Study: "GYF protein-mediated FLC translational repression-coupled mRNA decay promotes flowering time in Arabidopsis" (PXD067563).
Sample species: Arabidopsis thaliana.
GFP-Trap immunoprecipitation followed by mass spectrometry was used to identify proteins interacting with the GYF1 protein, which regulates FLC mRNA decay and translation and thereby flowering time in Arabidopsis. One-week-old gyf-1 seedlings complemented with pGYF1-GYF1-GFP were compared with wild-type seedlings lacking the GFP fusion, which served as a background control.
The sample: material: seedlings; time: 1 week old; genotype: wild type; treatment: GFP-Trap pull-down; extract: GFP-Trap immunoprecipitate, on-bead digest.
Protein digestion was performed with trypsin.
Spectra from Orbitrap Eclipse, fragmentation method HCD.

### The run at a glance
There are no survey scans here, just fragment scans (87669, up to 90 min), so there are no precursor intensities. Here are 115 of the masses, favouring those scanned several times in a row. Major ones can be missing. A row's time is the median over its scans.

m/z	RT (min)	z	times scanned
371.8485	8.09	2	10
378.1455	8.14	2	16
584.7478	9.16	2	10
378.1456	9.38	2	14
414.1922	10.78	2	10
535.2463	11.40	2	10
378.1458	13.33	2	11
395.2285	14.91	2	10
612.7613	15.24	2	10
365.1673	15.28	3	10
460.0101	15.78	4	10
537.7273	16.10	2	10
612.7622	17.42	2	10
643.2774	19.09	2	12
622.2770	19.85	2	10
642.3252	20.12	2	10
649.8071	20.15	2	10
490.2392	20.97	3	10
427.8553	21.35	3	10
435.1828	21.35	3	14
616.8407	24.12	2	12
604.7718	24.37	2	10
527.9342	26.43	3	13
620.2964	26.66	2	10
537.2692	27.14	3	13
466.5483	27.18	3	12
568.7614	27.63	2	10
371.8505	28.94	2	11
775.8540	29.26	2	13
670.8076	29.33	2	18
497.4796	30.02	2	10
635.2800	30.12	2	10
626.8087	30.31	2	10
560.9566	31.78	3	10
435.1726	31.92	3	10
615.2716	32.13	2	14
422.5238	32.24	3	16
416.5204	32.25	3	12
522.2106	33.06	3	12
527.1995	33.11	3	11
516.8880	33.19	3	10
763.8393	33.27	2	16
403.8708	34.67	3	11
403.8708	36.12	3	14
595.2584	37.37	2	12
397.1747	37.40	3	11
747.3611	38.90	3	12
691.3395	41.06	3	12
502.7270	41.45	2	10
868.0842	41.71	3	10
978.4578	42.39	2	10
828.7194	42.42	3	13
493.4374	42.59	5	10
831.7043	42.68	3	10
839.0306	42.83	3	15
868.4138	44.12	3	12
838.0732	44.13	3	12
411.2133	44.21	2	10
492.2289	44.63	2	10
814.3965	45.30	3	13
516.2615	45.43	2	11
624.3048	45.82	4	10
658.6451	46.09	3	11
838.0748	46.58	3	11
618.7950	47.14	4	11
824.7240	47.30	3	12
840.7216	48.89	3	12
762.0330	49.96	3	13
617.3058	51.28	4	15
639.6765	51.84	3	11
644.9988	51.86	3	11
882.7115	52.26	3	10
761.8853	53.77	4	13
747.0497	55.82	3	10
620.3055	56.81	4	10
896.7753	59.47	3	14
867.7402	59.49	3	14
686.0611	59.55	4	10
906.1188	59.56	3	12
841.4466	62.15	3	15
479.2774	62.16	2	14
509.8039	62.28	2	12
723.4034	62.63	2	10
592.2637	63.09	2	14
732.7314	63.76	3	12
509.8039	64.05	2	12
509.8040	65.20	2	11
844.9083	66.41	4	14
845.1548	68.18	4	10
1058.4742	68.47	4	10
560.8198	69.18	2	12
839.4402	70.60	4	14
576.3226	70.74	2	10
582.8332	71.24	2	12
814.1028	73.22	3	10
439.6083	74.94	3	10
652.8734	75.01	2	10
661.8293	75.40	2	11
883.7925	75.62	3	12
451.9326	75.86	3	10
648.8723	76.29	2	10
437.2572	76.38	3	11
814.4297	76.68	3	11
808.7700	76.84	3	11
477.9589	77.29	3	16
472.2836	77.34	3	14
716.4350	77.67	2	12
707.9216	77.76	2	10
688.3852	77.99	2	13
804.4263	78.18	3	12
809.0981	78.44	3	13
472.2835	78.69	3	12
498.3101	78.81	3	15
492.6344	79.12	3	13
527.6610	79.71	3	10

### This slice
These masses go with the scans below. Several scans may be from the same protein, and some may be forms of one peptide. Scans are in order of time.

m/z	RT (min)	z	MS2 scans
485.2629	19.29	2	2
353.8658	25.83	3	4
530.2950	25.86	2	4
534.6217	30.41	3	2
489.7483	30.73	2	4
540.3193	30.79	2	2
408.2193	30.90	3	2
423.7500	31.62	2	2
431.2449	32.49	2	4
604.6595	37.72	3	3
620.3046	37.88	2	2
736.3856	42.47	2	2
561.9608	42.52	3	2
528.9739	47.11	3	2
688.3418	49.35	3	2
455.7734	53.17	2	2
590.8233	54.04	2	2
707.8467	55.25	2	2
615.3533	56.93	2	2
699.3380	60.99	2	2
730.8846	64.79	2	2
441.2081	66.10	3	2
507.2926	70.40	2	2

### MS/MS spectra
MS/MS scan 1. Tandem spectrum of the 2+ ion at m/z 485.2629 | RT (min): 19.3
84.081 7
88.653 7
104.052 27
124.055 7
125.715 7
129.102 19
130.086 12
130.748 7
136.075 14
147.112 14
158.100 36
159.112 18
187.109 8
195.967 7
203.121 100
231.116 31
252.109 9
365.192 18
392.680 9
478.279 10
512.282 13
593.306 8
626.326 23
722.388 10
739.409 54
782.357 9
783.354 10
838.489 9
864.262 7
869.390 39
Peak annotations: y1 at 147.112 | y4 at 512.282 | y5 at 626.326 | y6 at 739.409 | b2 at 231.116 | y1-H2O at 129.102 | y1-NH3 at 130.086 | y6-NH3 at 722.388 | a2 at 203.121 | int NH at 252.109 | int INH at 365.192 | int INHL at 478.279 | immonium K-NH3 at 84.081 | immonium M at 104.052
Candidates, best first:
1) MVINHLDK, probability 99%
From: T-complex protein 1 subunit theta (CCT8, Q94K05)

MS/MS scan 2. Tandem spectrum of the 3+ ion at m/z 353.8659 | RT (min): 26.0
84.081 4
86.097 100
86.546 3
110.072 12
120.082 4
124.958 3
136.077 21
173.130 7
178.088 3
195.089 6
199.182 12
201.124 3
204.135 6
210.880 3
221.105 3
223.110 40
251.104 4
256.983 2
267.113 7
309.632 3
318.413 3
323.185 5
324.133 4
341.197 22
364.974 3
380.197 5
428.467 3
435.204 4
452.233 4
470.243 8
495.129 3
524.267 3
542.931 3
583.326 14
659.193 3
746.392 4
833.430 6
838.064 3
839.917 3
Peak annotations: y2 at 204.135 | y3 at 341.197 | y4 at 470.243 | y5 at 583.326 | y6 at 746.392 | y7 at 833.430 | y3-H2O at 323.185 | y4-H2O at 452.233 | a2 at 199.182 | int LS-CO at 173.130 | int HG at 195.089 | int LS at 201.124 | int SY-CO at 223.110 | int SY at 251.104 | int EH at 267.113 | int EHG at 324.133 | int IEH at 380.197 | immonium K-NH3 at 84.081 | immonium L/I at 86.097 | immonium H at 110.072 | immonium Y at 136.077
Candidates, best first:
1) ILSYIEHGK, probability 99%
From: Aldehyde dehydrogenase family 2 member C4 (ALDH2C4, Q56YU0)

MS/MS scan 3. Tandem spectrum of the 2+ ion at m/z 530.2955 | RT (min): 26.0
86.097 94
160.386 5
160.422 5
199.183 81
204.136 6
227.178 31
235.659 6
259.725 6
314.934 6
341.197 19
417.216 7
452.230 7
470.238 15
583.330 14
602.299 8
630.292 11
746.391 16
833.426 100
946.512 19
The same neutral mass as scan 2, at another charge and at about the same time. Shared peaks include that scan's y2, y3, y4, y5, y6 and y7.
Peak annotations: y2 at 204.136 | y3 at 341.197 | y4 at 470.238 | y5 at 583.330 | y6 at 746.391 | y7 at 833.426 | y7++ at 417.216 | y8 at 946.512 | b2 at 227.178 | y4-H2O at 452.230 | a2 at 199.183 | immonium L/I at 86.097
Candidates, best first:
1) ILSYIEHGK, probability 99%
From: Aldehyde dehydrogenase family 2 member C4 (ALDH2C4, Q56YU0)

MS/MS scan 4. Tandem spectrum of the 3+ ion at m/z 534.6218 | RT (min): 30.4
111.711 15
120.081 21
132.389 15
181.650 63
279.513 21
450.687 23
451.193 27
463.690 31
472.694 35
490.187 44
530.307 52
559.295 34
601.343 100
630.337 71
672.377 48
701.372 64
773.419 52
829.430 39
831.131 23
Peak annotations: y5 at 530.307 | y6 at 601.343 | y7 at 672.377 | y8 at 773.419 | b5 at 559.295 | b6 at 630.337 | b7 at 701.372 | b8 at 829.430 | immonium F at 120.081
Candidates, best first:
1) RGTPFAAQTAAGNAIR, probability 90%
From: Small ribosomal subunit protein uS11c (rps11, P56802)

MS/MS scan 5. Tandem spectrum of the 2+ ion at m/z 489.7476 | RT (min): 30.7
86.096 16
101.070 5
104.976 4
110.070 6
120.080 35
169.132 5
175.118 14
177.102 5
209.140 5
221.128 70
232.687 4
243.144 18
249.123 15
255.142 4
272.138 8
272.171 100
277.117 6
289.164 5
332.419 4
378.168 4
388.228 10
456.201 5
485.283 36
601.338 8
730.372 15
Peak annotations: y1 at 175.118 | y2 at 272.171 | y6 at 730.372 | b2 at 249.123 | b3 at 378.168 | y2-NH3 at 255.142 | a2 at 221.128 | int FE at 277.117 | immonium L/I at 86.096 | immonium F at 120.080
Candidates, best first:
1) TFETIDPR, probability 98%
From: Aldehyde dehydrogenase family 2 member C4 (ALDH2C4, Q56YU0)

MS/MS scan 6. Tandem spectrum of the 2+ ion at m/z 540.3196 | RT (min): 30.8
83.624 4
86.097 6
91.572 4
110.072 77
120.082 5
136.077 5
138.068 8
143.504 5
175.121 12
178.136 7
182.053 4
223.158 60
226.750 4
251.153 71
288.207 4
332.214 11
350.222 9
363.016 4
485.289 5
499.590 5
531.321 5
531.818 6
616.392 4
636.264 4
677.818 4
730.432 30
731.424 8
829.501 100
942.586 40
Peak annotations: y1 at 175.121 | y2 at 288.207 | y5 at 616.392 | y6 at 730.432 | y7 at 829.501 | y8 at 942.586 | b2 at 251.153 | b3 at 350.222 | b3-H2O at 332.214 | a2 at 223.158 | precursor-H2O++ at 531.321 | precursor-NH3++ at 531.818 | immonium L/I at 86.097 | immonium H at 110.072
Candidates, best first:
1) HLVNTNILR, probability 99%
From: 6-phosphogluconolactonase 3, chloroplastic (PGL3, Q84WW2)

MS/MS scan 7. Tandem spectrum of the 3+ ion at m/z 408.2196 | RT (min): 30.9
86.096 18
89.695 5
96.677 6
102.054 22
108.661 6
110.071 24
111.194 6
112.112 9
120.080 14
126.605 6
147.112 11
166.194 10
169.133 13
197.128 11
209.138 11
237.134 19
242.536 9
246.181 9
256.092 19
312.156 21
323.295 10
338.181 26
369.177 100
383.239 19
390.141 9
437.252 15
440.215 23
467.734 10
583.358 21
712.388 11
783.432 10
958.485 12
Peak annotations: y1 at 147.112 | y2 at 246.181 | y3 at 383.239 | y5 at 583.358 | y6 at 712.388 | y7 at 783.432 | b2 at 197.128 | b3 at 312.156 | b4 at 369.177 | b5 at 440.215 | a1 at 112.112 | a2 at 169.133 | int HV-CO at 209.138 | int HV at 237.134 | int SLH at 338.181 | int SLHV at 437.252 | immonium L/I at 86.096 | immonium E at 102.054 | immonium H at 110.071
Candidates, best first:
1) (+26.02)-LGDGAAESLHVK, probability 90%
From: Fructose-bisphosphate aldolase 8, cytosolic (FBA8, Q9LF98)

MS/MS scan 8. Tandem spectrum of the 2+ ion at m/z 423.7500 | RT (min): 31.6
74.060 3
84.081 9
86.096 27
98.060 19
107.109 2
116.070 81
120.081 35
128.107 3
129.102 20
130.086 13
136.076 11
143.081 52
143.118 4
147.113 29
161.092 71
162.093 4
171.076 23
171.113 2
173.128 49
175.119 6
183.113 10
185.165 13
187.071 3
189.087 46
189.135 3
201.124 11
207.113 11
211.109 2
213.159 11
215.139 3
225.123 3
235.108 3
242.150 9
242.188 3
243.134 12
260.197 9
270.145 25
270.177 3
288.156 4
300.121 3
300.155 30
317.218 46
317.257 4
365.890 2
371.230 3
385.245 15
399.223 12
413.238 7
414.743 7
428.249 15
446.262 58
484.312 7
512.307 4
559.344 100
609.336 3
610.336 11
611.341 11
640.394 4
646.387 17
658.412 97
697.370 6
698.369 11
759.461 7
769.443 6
Peak annotations: y1 at 147.113 | y2 at 260.197 | y3 at 317.218 | y4 at 446.262 | y5 at 559.344 | y6 at 658.412 | y7 at 759.461 | b2 at 189.087 | b3 at 288.156 | y1-H2O at 129.102 | y1-NH3 at 130.086 | y2-H2O at 242.188 | y4-H2O at 428.249 | y7-H2O++ at 371.230 | b2-H2O at 171.076 | b3-H2O at 270.145 | a2 at 161.092 | precursor-H2O++ at 414.743 | int GL-CO at 143.118 | int GL at 171.113 | int TV-CO at 173.128 | int TV-H2O at 183.113 | int VL-CO at 185.165 | int EG at 187.071 | int TV at 201.124 | int VL at 213.159 | int LE-CO at 215.139 | int LE-H2O at 225.123 | int LE at 243.134 | int LEG at 300.155 | int VLEG at 399.223 | int LEGL at 413.238 | immonium T at 74.060 | immonium K-NH3 at 84.081 | immonium L/I at 86.096
Candidates, best first:
1) STVLEGLK, probability 99%
From: Glycine cleavage system H protein 1, mitochondrial (GDH1, P25855)

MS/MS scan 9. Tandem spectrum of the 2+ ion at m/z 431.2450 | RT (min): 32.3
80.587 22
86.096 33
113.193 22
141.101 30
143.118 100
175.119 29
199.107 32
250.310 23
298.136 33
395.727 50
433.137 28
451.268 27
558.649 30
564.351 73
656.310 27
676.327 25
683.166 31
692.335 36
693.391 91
Peak annotations: y1 at 175.119 | y3 at 451.268 | y4 at 564.351 | y5 at 693.391 | y6++ at 395.727 | b3 at 298.136 | a2 at 141.101 | immonium L/I at 86.096
Candidates, best first:
1) APELLYR, probability 99%
From: 4-hydroxy-3-methylbut-2-en-1-yl diphosphate synthase (ferredoxin), chloroplastic (ISPG, F4K0E8)

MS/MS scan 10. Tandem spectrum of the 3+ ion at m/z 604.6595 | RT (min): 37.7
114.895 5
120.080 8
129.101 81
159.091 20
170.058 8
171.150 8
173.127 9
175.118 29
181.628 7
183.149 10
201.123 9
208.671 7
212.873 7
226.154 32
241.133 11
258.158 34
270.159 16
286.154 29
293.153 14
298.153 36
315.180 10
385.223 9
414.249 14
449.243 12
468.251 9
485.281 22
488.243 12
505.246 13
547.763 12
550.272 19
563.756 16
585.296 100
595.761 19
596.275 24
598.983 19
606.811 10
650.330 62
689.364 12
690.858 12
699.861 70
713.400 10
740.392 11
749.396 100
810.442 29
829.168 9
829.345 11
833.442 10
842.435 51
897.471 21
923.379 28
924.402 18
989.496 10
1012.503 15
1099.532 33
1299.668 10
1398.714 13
Peak annotations: y1 at 175.118 | y4 at 488.243 | y5 at 585.296 | y5++ at 293.153 | y6 at 713.400 | y7 at 810.442 | y8 at 897.471 | y8++ at 449.243 | y9 at 1012.503 | y10 at 1099.532 | y10++ at 550.272 | y11++ at 606.811 | y12++ at 650.330 | y13 at 1398.714 | y13++ at 699.861 | y14++ at 749.396 | y15++ at 842.435 | b2 at 315.180 | b3 at 414.249 | y13-H2O++ at 690.858 | y14-H2O++ at 740.392 | b2-NH3 at 298.153 | precursor-NH3+++ at 598.983 | int SI-CO at 173.127 | int SI at 201.123 | int PK at 226.154 | int WV-CO at 258.158 | int WV at 286.154 | int WVV at 385.223 | immonium W at 159.091
Candidates, best first:
1) KWVVSISDSPKPPSER, probability 99%
From: 6-phosphogluconolactonase 3, chloroplastic (PGL3, Q84WW2)

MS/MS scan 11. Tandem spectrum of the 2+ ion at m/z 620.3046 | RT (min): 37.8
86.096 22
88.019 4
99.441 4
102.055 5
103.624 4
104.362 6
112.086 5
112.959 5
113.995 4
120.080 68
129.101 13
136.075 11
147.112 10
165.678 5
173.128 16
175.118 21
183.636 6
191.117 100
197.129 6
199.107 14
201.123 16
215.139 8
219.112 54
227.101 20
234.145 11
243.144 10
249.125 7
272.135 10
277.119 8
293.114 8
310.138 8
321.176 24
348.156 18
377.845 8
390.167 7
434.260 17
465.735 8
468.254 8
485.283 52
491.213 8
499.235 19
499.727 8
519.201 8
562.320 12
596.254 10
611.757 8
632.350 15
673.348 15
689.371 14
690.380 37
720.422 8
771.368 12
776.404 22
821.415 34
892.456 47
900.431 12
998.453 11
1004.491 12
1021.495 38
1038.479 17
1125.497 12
Peak annotations: y1 at 147.112 | y2 at 234.145 | y3 at 321.176 | y4 at 434.260 | y5 at 562.320 | y6 at 690.380 | y7 at 821.415 | y8 at 892.456 | y9 at 1021.495 | b2 at 219.112 | b3 at 348.156 | y1-H2O at 129.101 | y6-NH3 at 673.348 | a2 at 191.117 | int LS-CO at 173.128 | int LS at 201.123 | int FE-CO at 249.125 | int FE at 277.119 | immonium L/I at 86.096 | immonium E at 102.055 | immonium F at 120.080
Candidates, best first:
1) AFEAMQQLSSK, probability 99%
From: RGG repeats nuclear RNA binding protein B (RGGB, O23593)

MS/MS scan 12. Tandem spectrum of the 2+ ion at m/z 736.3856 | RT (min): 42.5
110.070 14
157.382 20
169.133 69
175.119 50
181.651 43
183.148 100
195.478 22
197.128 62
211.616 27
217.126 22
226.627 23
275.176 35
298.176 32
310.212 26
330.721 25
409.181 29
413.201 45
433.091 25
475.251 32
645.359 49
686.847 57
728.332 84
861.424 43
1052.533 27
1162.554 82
Peak annotations: y3 at 275.176 | y5 at 475.251 | y7 at 645.359 | y9 at 861.424 | y12 at 1162.554 | y14++ at 686.847 | b2 at 197.128 | b3 at 310.212 | a2 at 169.133 | int PIS at 298.176 | int PISD at 413.201
Candidates, best first:
1) VPISDVSEGLAEGAK, probability 99%
From: Acylamino-acid-releasing enzyme (AARE, Q84LM4)

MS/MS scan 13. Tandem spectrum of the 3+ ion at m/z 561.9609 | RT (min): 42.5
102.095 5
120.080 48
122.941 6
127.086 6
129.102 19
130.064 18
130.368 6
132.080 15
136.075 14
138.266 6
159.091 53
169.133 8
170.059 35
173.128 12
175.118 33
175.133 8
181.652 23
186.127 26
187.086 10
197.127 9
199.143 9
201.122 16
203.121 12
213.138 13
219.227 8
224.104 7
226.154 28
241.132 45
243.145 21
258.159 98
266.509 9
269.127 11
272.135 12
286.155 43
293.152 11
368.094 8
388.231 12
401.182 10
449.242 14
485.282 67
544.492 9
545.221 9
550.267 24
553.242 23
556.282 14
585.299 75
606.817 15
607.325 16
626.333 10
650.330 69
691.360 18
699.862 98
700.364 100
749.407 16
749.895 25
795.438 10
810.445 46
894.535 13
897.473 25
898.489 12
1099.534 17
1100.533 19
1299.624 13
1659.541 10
Compared with scan 10, this peptide measures about 128.10 Da lighter. The peaks in common include scan 10's y7, y8, y8++, y10, y10++, y11++, y12++ and y13++. Shifted by that mass: that scan's b3 to 286.155 (b2 here).
Peak annotations: y1 at 175.118 | y5 at 585.299 | y5++ at 293.152 | y7 at 810.445 | y8 at 897.473 | y8++ at 449.242 | y10 at 1099.534 | y10++ at 550.267 | y11++ at 606.817 | y12++ at 650.330 | y13++ at 699.862 | b2 at 286.155 | a2 at 258.159 | precursor-NH3+++ at 556.282 | int SI-CO at 173.128 | int VV at 199.143 | int SI at 201.122 | int PK at 226.154 | immonium W at 159.091 | y11++ isotope at 607.325 | y13++ isotope at 700.364 | y10 isotope at 1100.533
Candidates, best first:
1) WVVSISDSPKPPSER, probability 99%
From: 6-phosphogluconolactonase 3, chloroplastic (PGL3, Q84WW2)

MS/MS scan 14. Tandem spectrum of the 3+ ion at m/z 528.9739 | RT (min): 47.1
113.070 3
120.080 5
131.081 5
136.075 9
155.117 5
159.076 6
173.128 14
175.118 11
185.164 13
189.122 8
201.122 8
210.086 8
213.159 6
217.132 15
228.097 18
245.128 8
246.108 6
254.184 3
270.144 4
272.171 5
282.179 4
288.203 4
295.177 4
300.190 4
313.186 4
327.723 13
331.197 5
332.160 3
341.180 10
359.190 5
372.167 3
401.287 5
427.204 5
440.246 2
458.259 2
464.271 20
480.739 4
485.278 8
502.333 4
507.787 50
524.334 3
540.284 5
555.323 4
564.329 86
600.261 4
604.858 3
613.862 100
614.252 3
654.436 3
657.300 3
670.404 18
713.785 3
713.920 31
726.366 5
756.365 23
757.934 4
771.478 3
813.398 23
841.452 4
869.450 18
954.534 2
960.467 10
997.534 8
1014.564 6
Peak annotations: y1 at 175.118 | y2 at 272.171 | y5 at 654.436 | y5++ at 327.723 | y8++ at 464.271 | y9 at 1014.564 | y9++ at 507.787 | y10++ at 564.329 | y11++ at 613.862 | y12++ at 670.404 | y13++ at 713.920 | b2 at 159.076 | b3 at 246.108 | b4 at 359.190 | b5 at 458.259 | y4-NH3 at 524.334 | y9-NH3 at 997.534 | y10-H2O++ at 555.323 | y11-H2O++ at 604.858 | b3-H2O at 228.097 | b4-H2O at 341.180 | b5-H2O at 440.246 | a2 at 131.081 | a4 at 331.197 | int SI-CO at 173.128 | int IV-CO at 185.164 | int SI at 201.122 | int IV at 213.159 | int SIV-H2O at 282.179 | int SIV at 300.190
Candidates, best first:
1) ASSIVISGTDIIRPR, probability 99%
From: Fumarylacetoacetase (FAH, Q8RW90)

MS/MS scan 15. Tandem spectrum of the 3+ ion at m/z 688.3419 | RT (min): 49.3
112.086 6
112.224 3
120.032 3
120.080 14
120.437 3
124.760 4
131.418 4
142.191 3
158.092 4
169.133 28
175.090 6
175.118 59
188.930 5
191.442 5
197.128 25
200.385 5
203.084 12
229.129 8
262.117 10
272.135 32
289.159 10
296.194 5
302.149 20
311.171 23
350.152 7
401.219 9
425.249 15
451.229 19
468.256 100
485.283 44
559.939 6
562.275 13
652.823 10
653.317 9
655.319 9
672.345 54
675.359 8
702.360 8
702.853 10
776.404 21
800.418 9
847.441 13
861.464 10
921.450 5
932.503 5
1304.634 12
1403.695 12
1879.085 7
Peak annotations: y1 at 175.118 | y4 at 562.275 | y5 at 675.359 | y7 at 861.464 | y8 at 932.503 | y13 at 1304.634 | y13++ at 652.823 | y14 at 1403.695 | y14++ at 702.360 | y16++ at 800.418 | b2 at 203.084 | b3 at 350.152 | y1-NH3 at 158.092 | a2 at 175.090 | int NPV at 311.171 | immonium R-NH3 at 112.086 | immonium F at 120.080
Candidates, best first:
1) MAFNPVVGGGSNASVIHYSR, probability 99%
From: Intermediate cleaving peptidase 55, mitochondrial (ICP55, F4HZG9)

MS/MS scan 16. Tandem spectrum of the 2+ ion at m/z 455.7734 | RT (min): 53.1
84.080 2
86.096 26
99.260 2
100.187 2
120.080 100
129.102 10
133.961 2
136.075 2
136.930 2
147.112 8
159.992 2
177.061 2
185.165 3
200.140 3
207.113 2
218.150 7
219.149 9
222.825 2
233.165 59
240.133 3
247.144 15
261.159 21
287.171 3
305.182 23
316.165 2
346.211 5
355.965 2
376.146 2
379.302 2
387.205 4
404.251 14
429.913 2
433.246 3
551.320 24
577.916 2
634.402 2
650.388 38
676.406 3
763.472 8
Peak annotations: y1 at 147.112 | y2 at 218.150 | y3 at 305.182 | y4 at 404.251 | y5 at 551.320 | y6 at 650.388 | y7 at 763.472 | b2 at 261.159 | y1-H2O at 129.102 | y2-H2O at 200.140 | y3-H2O at 287.171 | a2 at 233.165 | int VF-CO at 219.149 | int VF at 247.144 | int VFV at 346.211 | int VFVS at 433.246 | immonium K-NH3 at 84.080 | immonium L/I at 86.096 | immonium F at 120.080
Candidates, best first:
1) FLVFVSAK, probability 99%
From: Acylamino-acid-releasing enzyme (AARE, Q84LM4)

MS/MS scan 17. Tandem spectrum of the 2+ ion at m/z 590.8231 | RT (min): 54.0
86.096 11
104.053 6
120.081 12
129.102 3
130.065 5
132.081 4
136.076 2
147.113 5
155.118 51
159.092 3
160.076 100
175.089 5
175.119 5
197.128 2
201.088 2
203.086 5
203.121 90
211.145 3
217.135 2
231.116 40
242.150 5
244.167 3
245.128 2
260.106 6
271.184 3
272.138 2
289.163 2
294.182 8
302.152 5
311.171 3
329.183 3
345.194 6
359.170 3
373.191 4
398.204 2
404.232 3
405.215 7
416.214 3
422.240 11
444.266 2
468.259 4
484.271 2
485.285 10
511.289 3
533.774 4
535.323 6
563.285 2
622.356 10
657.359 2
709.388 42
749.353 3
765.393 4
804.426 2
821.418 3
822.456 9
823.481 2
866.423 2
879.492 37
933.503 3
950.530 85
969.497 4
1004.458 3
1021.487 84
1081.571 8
Peak annotations: y1 at 147.113 | y2 at 294.182 | y3 at 422.240 | y4 at 535.323 | y5 at 622.356 | y6 at 709.388 | y8 at 879.492 | y9 at 950.530 | y10 at 1081.571 | b2 at 231.116 | b3 at 302.152 | b4 at 359.170 | y1-H2O at 129.102 | y3-H2O at 404.232 | y3-NH3 at 405.215 | y9-NH3 at 933.503 | a2 at 203.121 | int MA-CO at 175.089 | int MA at 203.086 | int LQ at 242.150 | int MAG at 260.106 | int SLQ-H2O at 311.171 | int SLQ at 329.183 | int MAGL at 373.191 | int SSLQ at 416.214 | immonium L/I at 86.096 | immonium M at 104.053 | immonium F at 120.081
Candidates, best first:
1) VMAGLSSLQFK, probability 99%
From: Acylamino-acid-releasing enzyme (AARE, Q84LM4)

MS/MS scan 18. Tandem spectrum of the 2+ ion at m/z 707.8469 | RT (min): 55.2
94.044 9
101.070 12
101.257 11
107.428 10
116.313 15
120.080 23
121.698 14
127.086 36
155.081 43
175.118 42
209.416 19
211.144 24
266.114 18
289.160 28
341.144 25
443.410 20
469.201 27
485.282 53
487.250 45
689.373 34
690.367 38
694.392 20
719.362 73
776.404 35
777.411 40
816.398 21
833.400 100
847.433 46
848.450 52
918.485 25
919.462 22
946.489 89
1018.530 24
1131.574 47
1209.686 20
Peak annotations: y1 at 175.118 | y5 at 719.362 | y6 at 833.400 | y7 at 946.489 | y9 at 1131.574 | b2 at 155.081 | b5 at 469.201 | b3-H2O at 266.114 | a2 at 127.086 | int PEN at 341.144 | immonium F at 120.080
Candidates, best first:
1) GPENAINPNWFR, probability 99%
From: Fumarylacetoacetase (FAH, Q8RW90)

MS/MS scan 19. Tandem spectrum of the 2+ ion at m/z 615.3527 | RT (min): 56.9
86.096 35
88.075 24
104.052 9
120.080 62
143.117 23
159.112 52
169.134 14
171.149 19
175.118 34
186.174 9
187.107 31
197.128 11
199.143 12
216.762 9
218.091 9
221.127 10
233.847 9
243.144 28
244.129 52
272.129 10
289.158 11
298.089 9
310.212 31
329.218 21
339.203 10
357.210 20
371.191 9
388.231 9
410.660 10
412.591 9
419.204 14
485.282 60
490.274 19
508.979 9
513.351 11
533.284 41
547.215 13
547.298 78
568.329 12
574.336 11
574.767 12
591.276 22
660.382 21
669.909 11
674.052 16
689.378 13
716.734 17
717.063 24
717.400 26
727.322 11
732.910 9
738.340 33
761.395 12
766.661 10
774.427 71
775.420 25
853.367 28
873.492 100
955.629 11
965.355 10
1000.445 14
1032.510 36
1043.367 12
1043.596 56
Peak annotations: y1 at 175.118 | y4 at 490.274 | y5 at 547.298 | y6 at 660.382 | y7 at 774.427 | y8 at 873.492 | y10 at 1043.596 | b2 at 187.107 | b3 at 244.129 | b4 at 357.210 | y9-NH3++ at 485.282 | b4-H2O at 339.203 | a2 at 159.112 | a4 at 329.218 | immonium L/I at 86.096 | immonium F at 120.080
Candidates, best first:
1) SVGIVNIGPAFR, probability 99%
From: Uncharacterized protein F17O14.25 (F17O14.25, Q9C9Y2)

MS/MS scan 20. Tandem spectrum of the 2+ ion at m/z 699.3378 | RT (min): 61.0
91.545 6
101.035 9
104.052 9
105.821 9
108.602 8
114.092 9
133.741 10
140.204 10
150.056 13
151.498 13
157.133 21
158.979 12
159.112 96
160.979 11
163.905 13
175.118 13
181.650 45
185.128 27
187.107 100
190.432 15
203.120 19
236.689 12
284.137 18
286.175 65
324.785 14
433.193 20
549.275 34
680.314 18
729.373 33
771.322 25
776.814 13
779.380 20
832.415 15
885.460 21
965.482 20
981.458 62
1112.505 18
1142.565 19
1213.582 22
Peak annotations: y1 at 150.056 | y3 at 433.193 | y6 at 771.322 | y8 at 981.458 | y9 at 1112.505 | b2 at 187.107 | b3 at 286.175 | b9 at 965.482 | a2 at 159.112 | int PW at 284.137 | int PLHNS at 549.275 | immonium M at 104.052
Candidates, best first:
1) SVVMPLHNSPWM, probability 99%
From: Aldehyde dehydrogenase family 2 member C4 (ALDH2C4, Q56YU0)

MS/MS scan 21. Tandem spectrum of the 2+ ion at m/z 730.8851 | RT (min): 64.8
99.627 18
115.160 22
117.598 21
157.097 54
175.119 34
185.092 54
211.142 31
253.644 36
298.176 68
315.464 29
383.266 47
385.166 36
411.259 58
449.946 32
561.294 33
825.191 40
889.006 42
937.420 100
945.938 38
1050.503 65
Peak annotations: y5 at 561.294 | y8 at 937.420 | y9 at 1050.503 | b2 at 185.092 | b3 at 298.176 | b4 at 411.259 | a2 at 157.097 | a4 at 383.266 | int PL at 211.142
Candidates, best first:
1) SPLLIFNDADIDK, probability 90%
From: Aldehyde dehydrogenase family 2 member C4 (ALDH2C4, Q56YU0)

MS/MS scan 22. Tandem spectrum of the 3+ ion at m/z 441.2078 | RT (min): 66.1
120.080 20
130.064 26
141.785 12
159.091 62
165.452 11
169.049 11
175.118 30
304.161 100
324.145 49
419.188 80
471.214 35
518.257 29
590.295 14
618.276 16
Peak annotations: y1 at 175.118 | y2 at 304.161 | y3 at 419.188 | y4 at 518.257 | b2 at 324.145 | b3 at 471.214 | b4 at 618.276 | immonium F at 120.080 | immonium W at 159.091
Candidates, best first:
1) WHFFWVDER, probability 99%
From: 6-phosphogluconolactonase 3, chloroplastic (PGL3, Q84WW2)

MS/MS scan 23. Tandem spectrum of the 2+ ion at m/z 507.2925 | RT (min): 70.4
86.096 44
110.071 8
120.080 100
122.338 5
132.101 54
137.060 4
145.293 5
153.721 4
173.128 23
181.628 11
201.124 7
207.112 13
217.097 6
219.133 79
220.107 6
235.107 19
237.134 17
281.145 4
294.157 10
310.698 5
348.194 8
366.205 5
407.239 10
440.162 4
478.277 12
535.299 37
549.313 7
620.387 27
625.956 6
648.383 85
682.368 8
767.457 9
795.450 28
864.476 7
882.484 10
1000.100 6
Peak annotations: y1 at 132.101 | y2 at 219.133 | y3 at 366.205 | b2 at 237.134 | b3 at 294.157 | b4 at 407.239 | b5 at 478.277 | b6 at 535.299 | b7 at 648.383 | b8 at 795.450 | b9 at 882.484 | y2-H2O at 201.124 | y3-H2O at 348.194 | b9-H2O at 864.476 | a7 at 620.387 | a8 at 767.457 | int FS-CO at 207.112 | int FS-H2O at 217.097 | int FS at 235.107 | immonium L/I at 86.096 | immonium H at 110.071 | immonium F at 120.080
Candidates, best first:
1) VHGLAGIFSL, probability 99%
From: Glycine dehydrogenase (decarboxylating) 1, mitochondrial (GLDP1, Q94B78)

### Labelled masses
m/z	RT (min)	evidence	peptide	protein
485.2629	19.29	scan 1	MVINHLDK	CCT8
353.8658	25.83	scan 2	ILSYIEHGK	ALDH2C4
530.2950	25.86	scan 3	ILSYIEHGK	ALDH2C4
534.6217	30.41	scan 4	RGTPFAAQTAAGNAIR	rps11
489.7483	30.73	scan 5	TFETIDPR	ALDH2C4
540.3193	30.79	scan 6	HLVNTNILR	PGL3
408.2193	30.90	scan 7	(+26.02)-LGDGAAESLHVK	FBA8
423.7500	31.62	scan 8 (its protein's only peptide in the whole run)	STVLEGLK	GDH1 (rests on one peptide)
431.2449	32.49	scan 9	APELLYR	ISPG
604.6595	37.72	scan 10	KWVVSISDSPKPPSER	PGL3
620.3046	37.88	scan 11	AFEAMQQLSSK	RGGB
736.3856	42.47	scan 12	VPISDVSEGLAEGAK	AARE
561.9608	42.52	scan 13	WVVSISDSPKPPSER	PGL3
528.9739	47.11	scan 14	ASSIVISGTDIIRPR	FAH
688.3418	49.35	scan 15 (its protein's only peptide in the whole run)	MAFNPVVGGGSNASVIHYSR	ICP55 (rests on one peptide)
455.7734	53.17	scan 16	FLVFVSAK	AARE
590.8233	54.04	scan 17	VMAGLSSLQFK	AARE
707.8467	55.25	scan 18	GPENAINPNWFR	FAH
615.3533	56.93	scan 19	SVGIVNIGPAFR	F17O14.25
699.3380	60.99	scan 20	SVVMPLHNSPWM	ALDH2C4
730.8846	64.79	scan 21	SPLLIFNDADIDK	ALDH2C4
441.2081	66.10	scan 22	WHFFWVDER	PGL3
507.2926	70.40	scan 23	VHGLAGIFSL	GLDP1

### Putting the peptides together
- Scans 2, 3, 5, 20 and 21: 4 peptides of Aldehyde dehydrogenase family 2 member C4 (ALDH2C4, Q56YU0). These scans cover residues 36-43, 273-285, 353-361 and 490-501 of its 501 residues.
- Scans 6, 10, 13 and 22: 4 peptides of 6-phosphogluconolactonase 3, chloroplastic (PGL3, Q84WW2). These scans cover residues 144-152, 203-211 and 249-264 of its 325 residues.
- Scans 12, 16 and 17: 3 peptides of Acylamino-acid-releasing enzyme (AARE, Q84LM4). These scans cover residues 323-330, 483-493 and 497-511 of its 764 residues.
- Scans 14 and 18: 2 peptides of Fumarylacetoacetase (FAH, Q8RW90). These scans cover residues 148-159 and 168-182 of its 421 residues.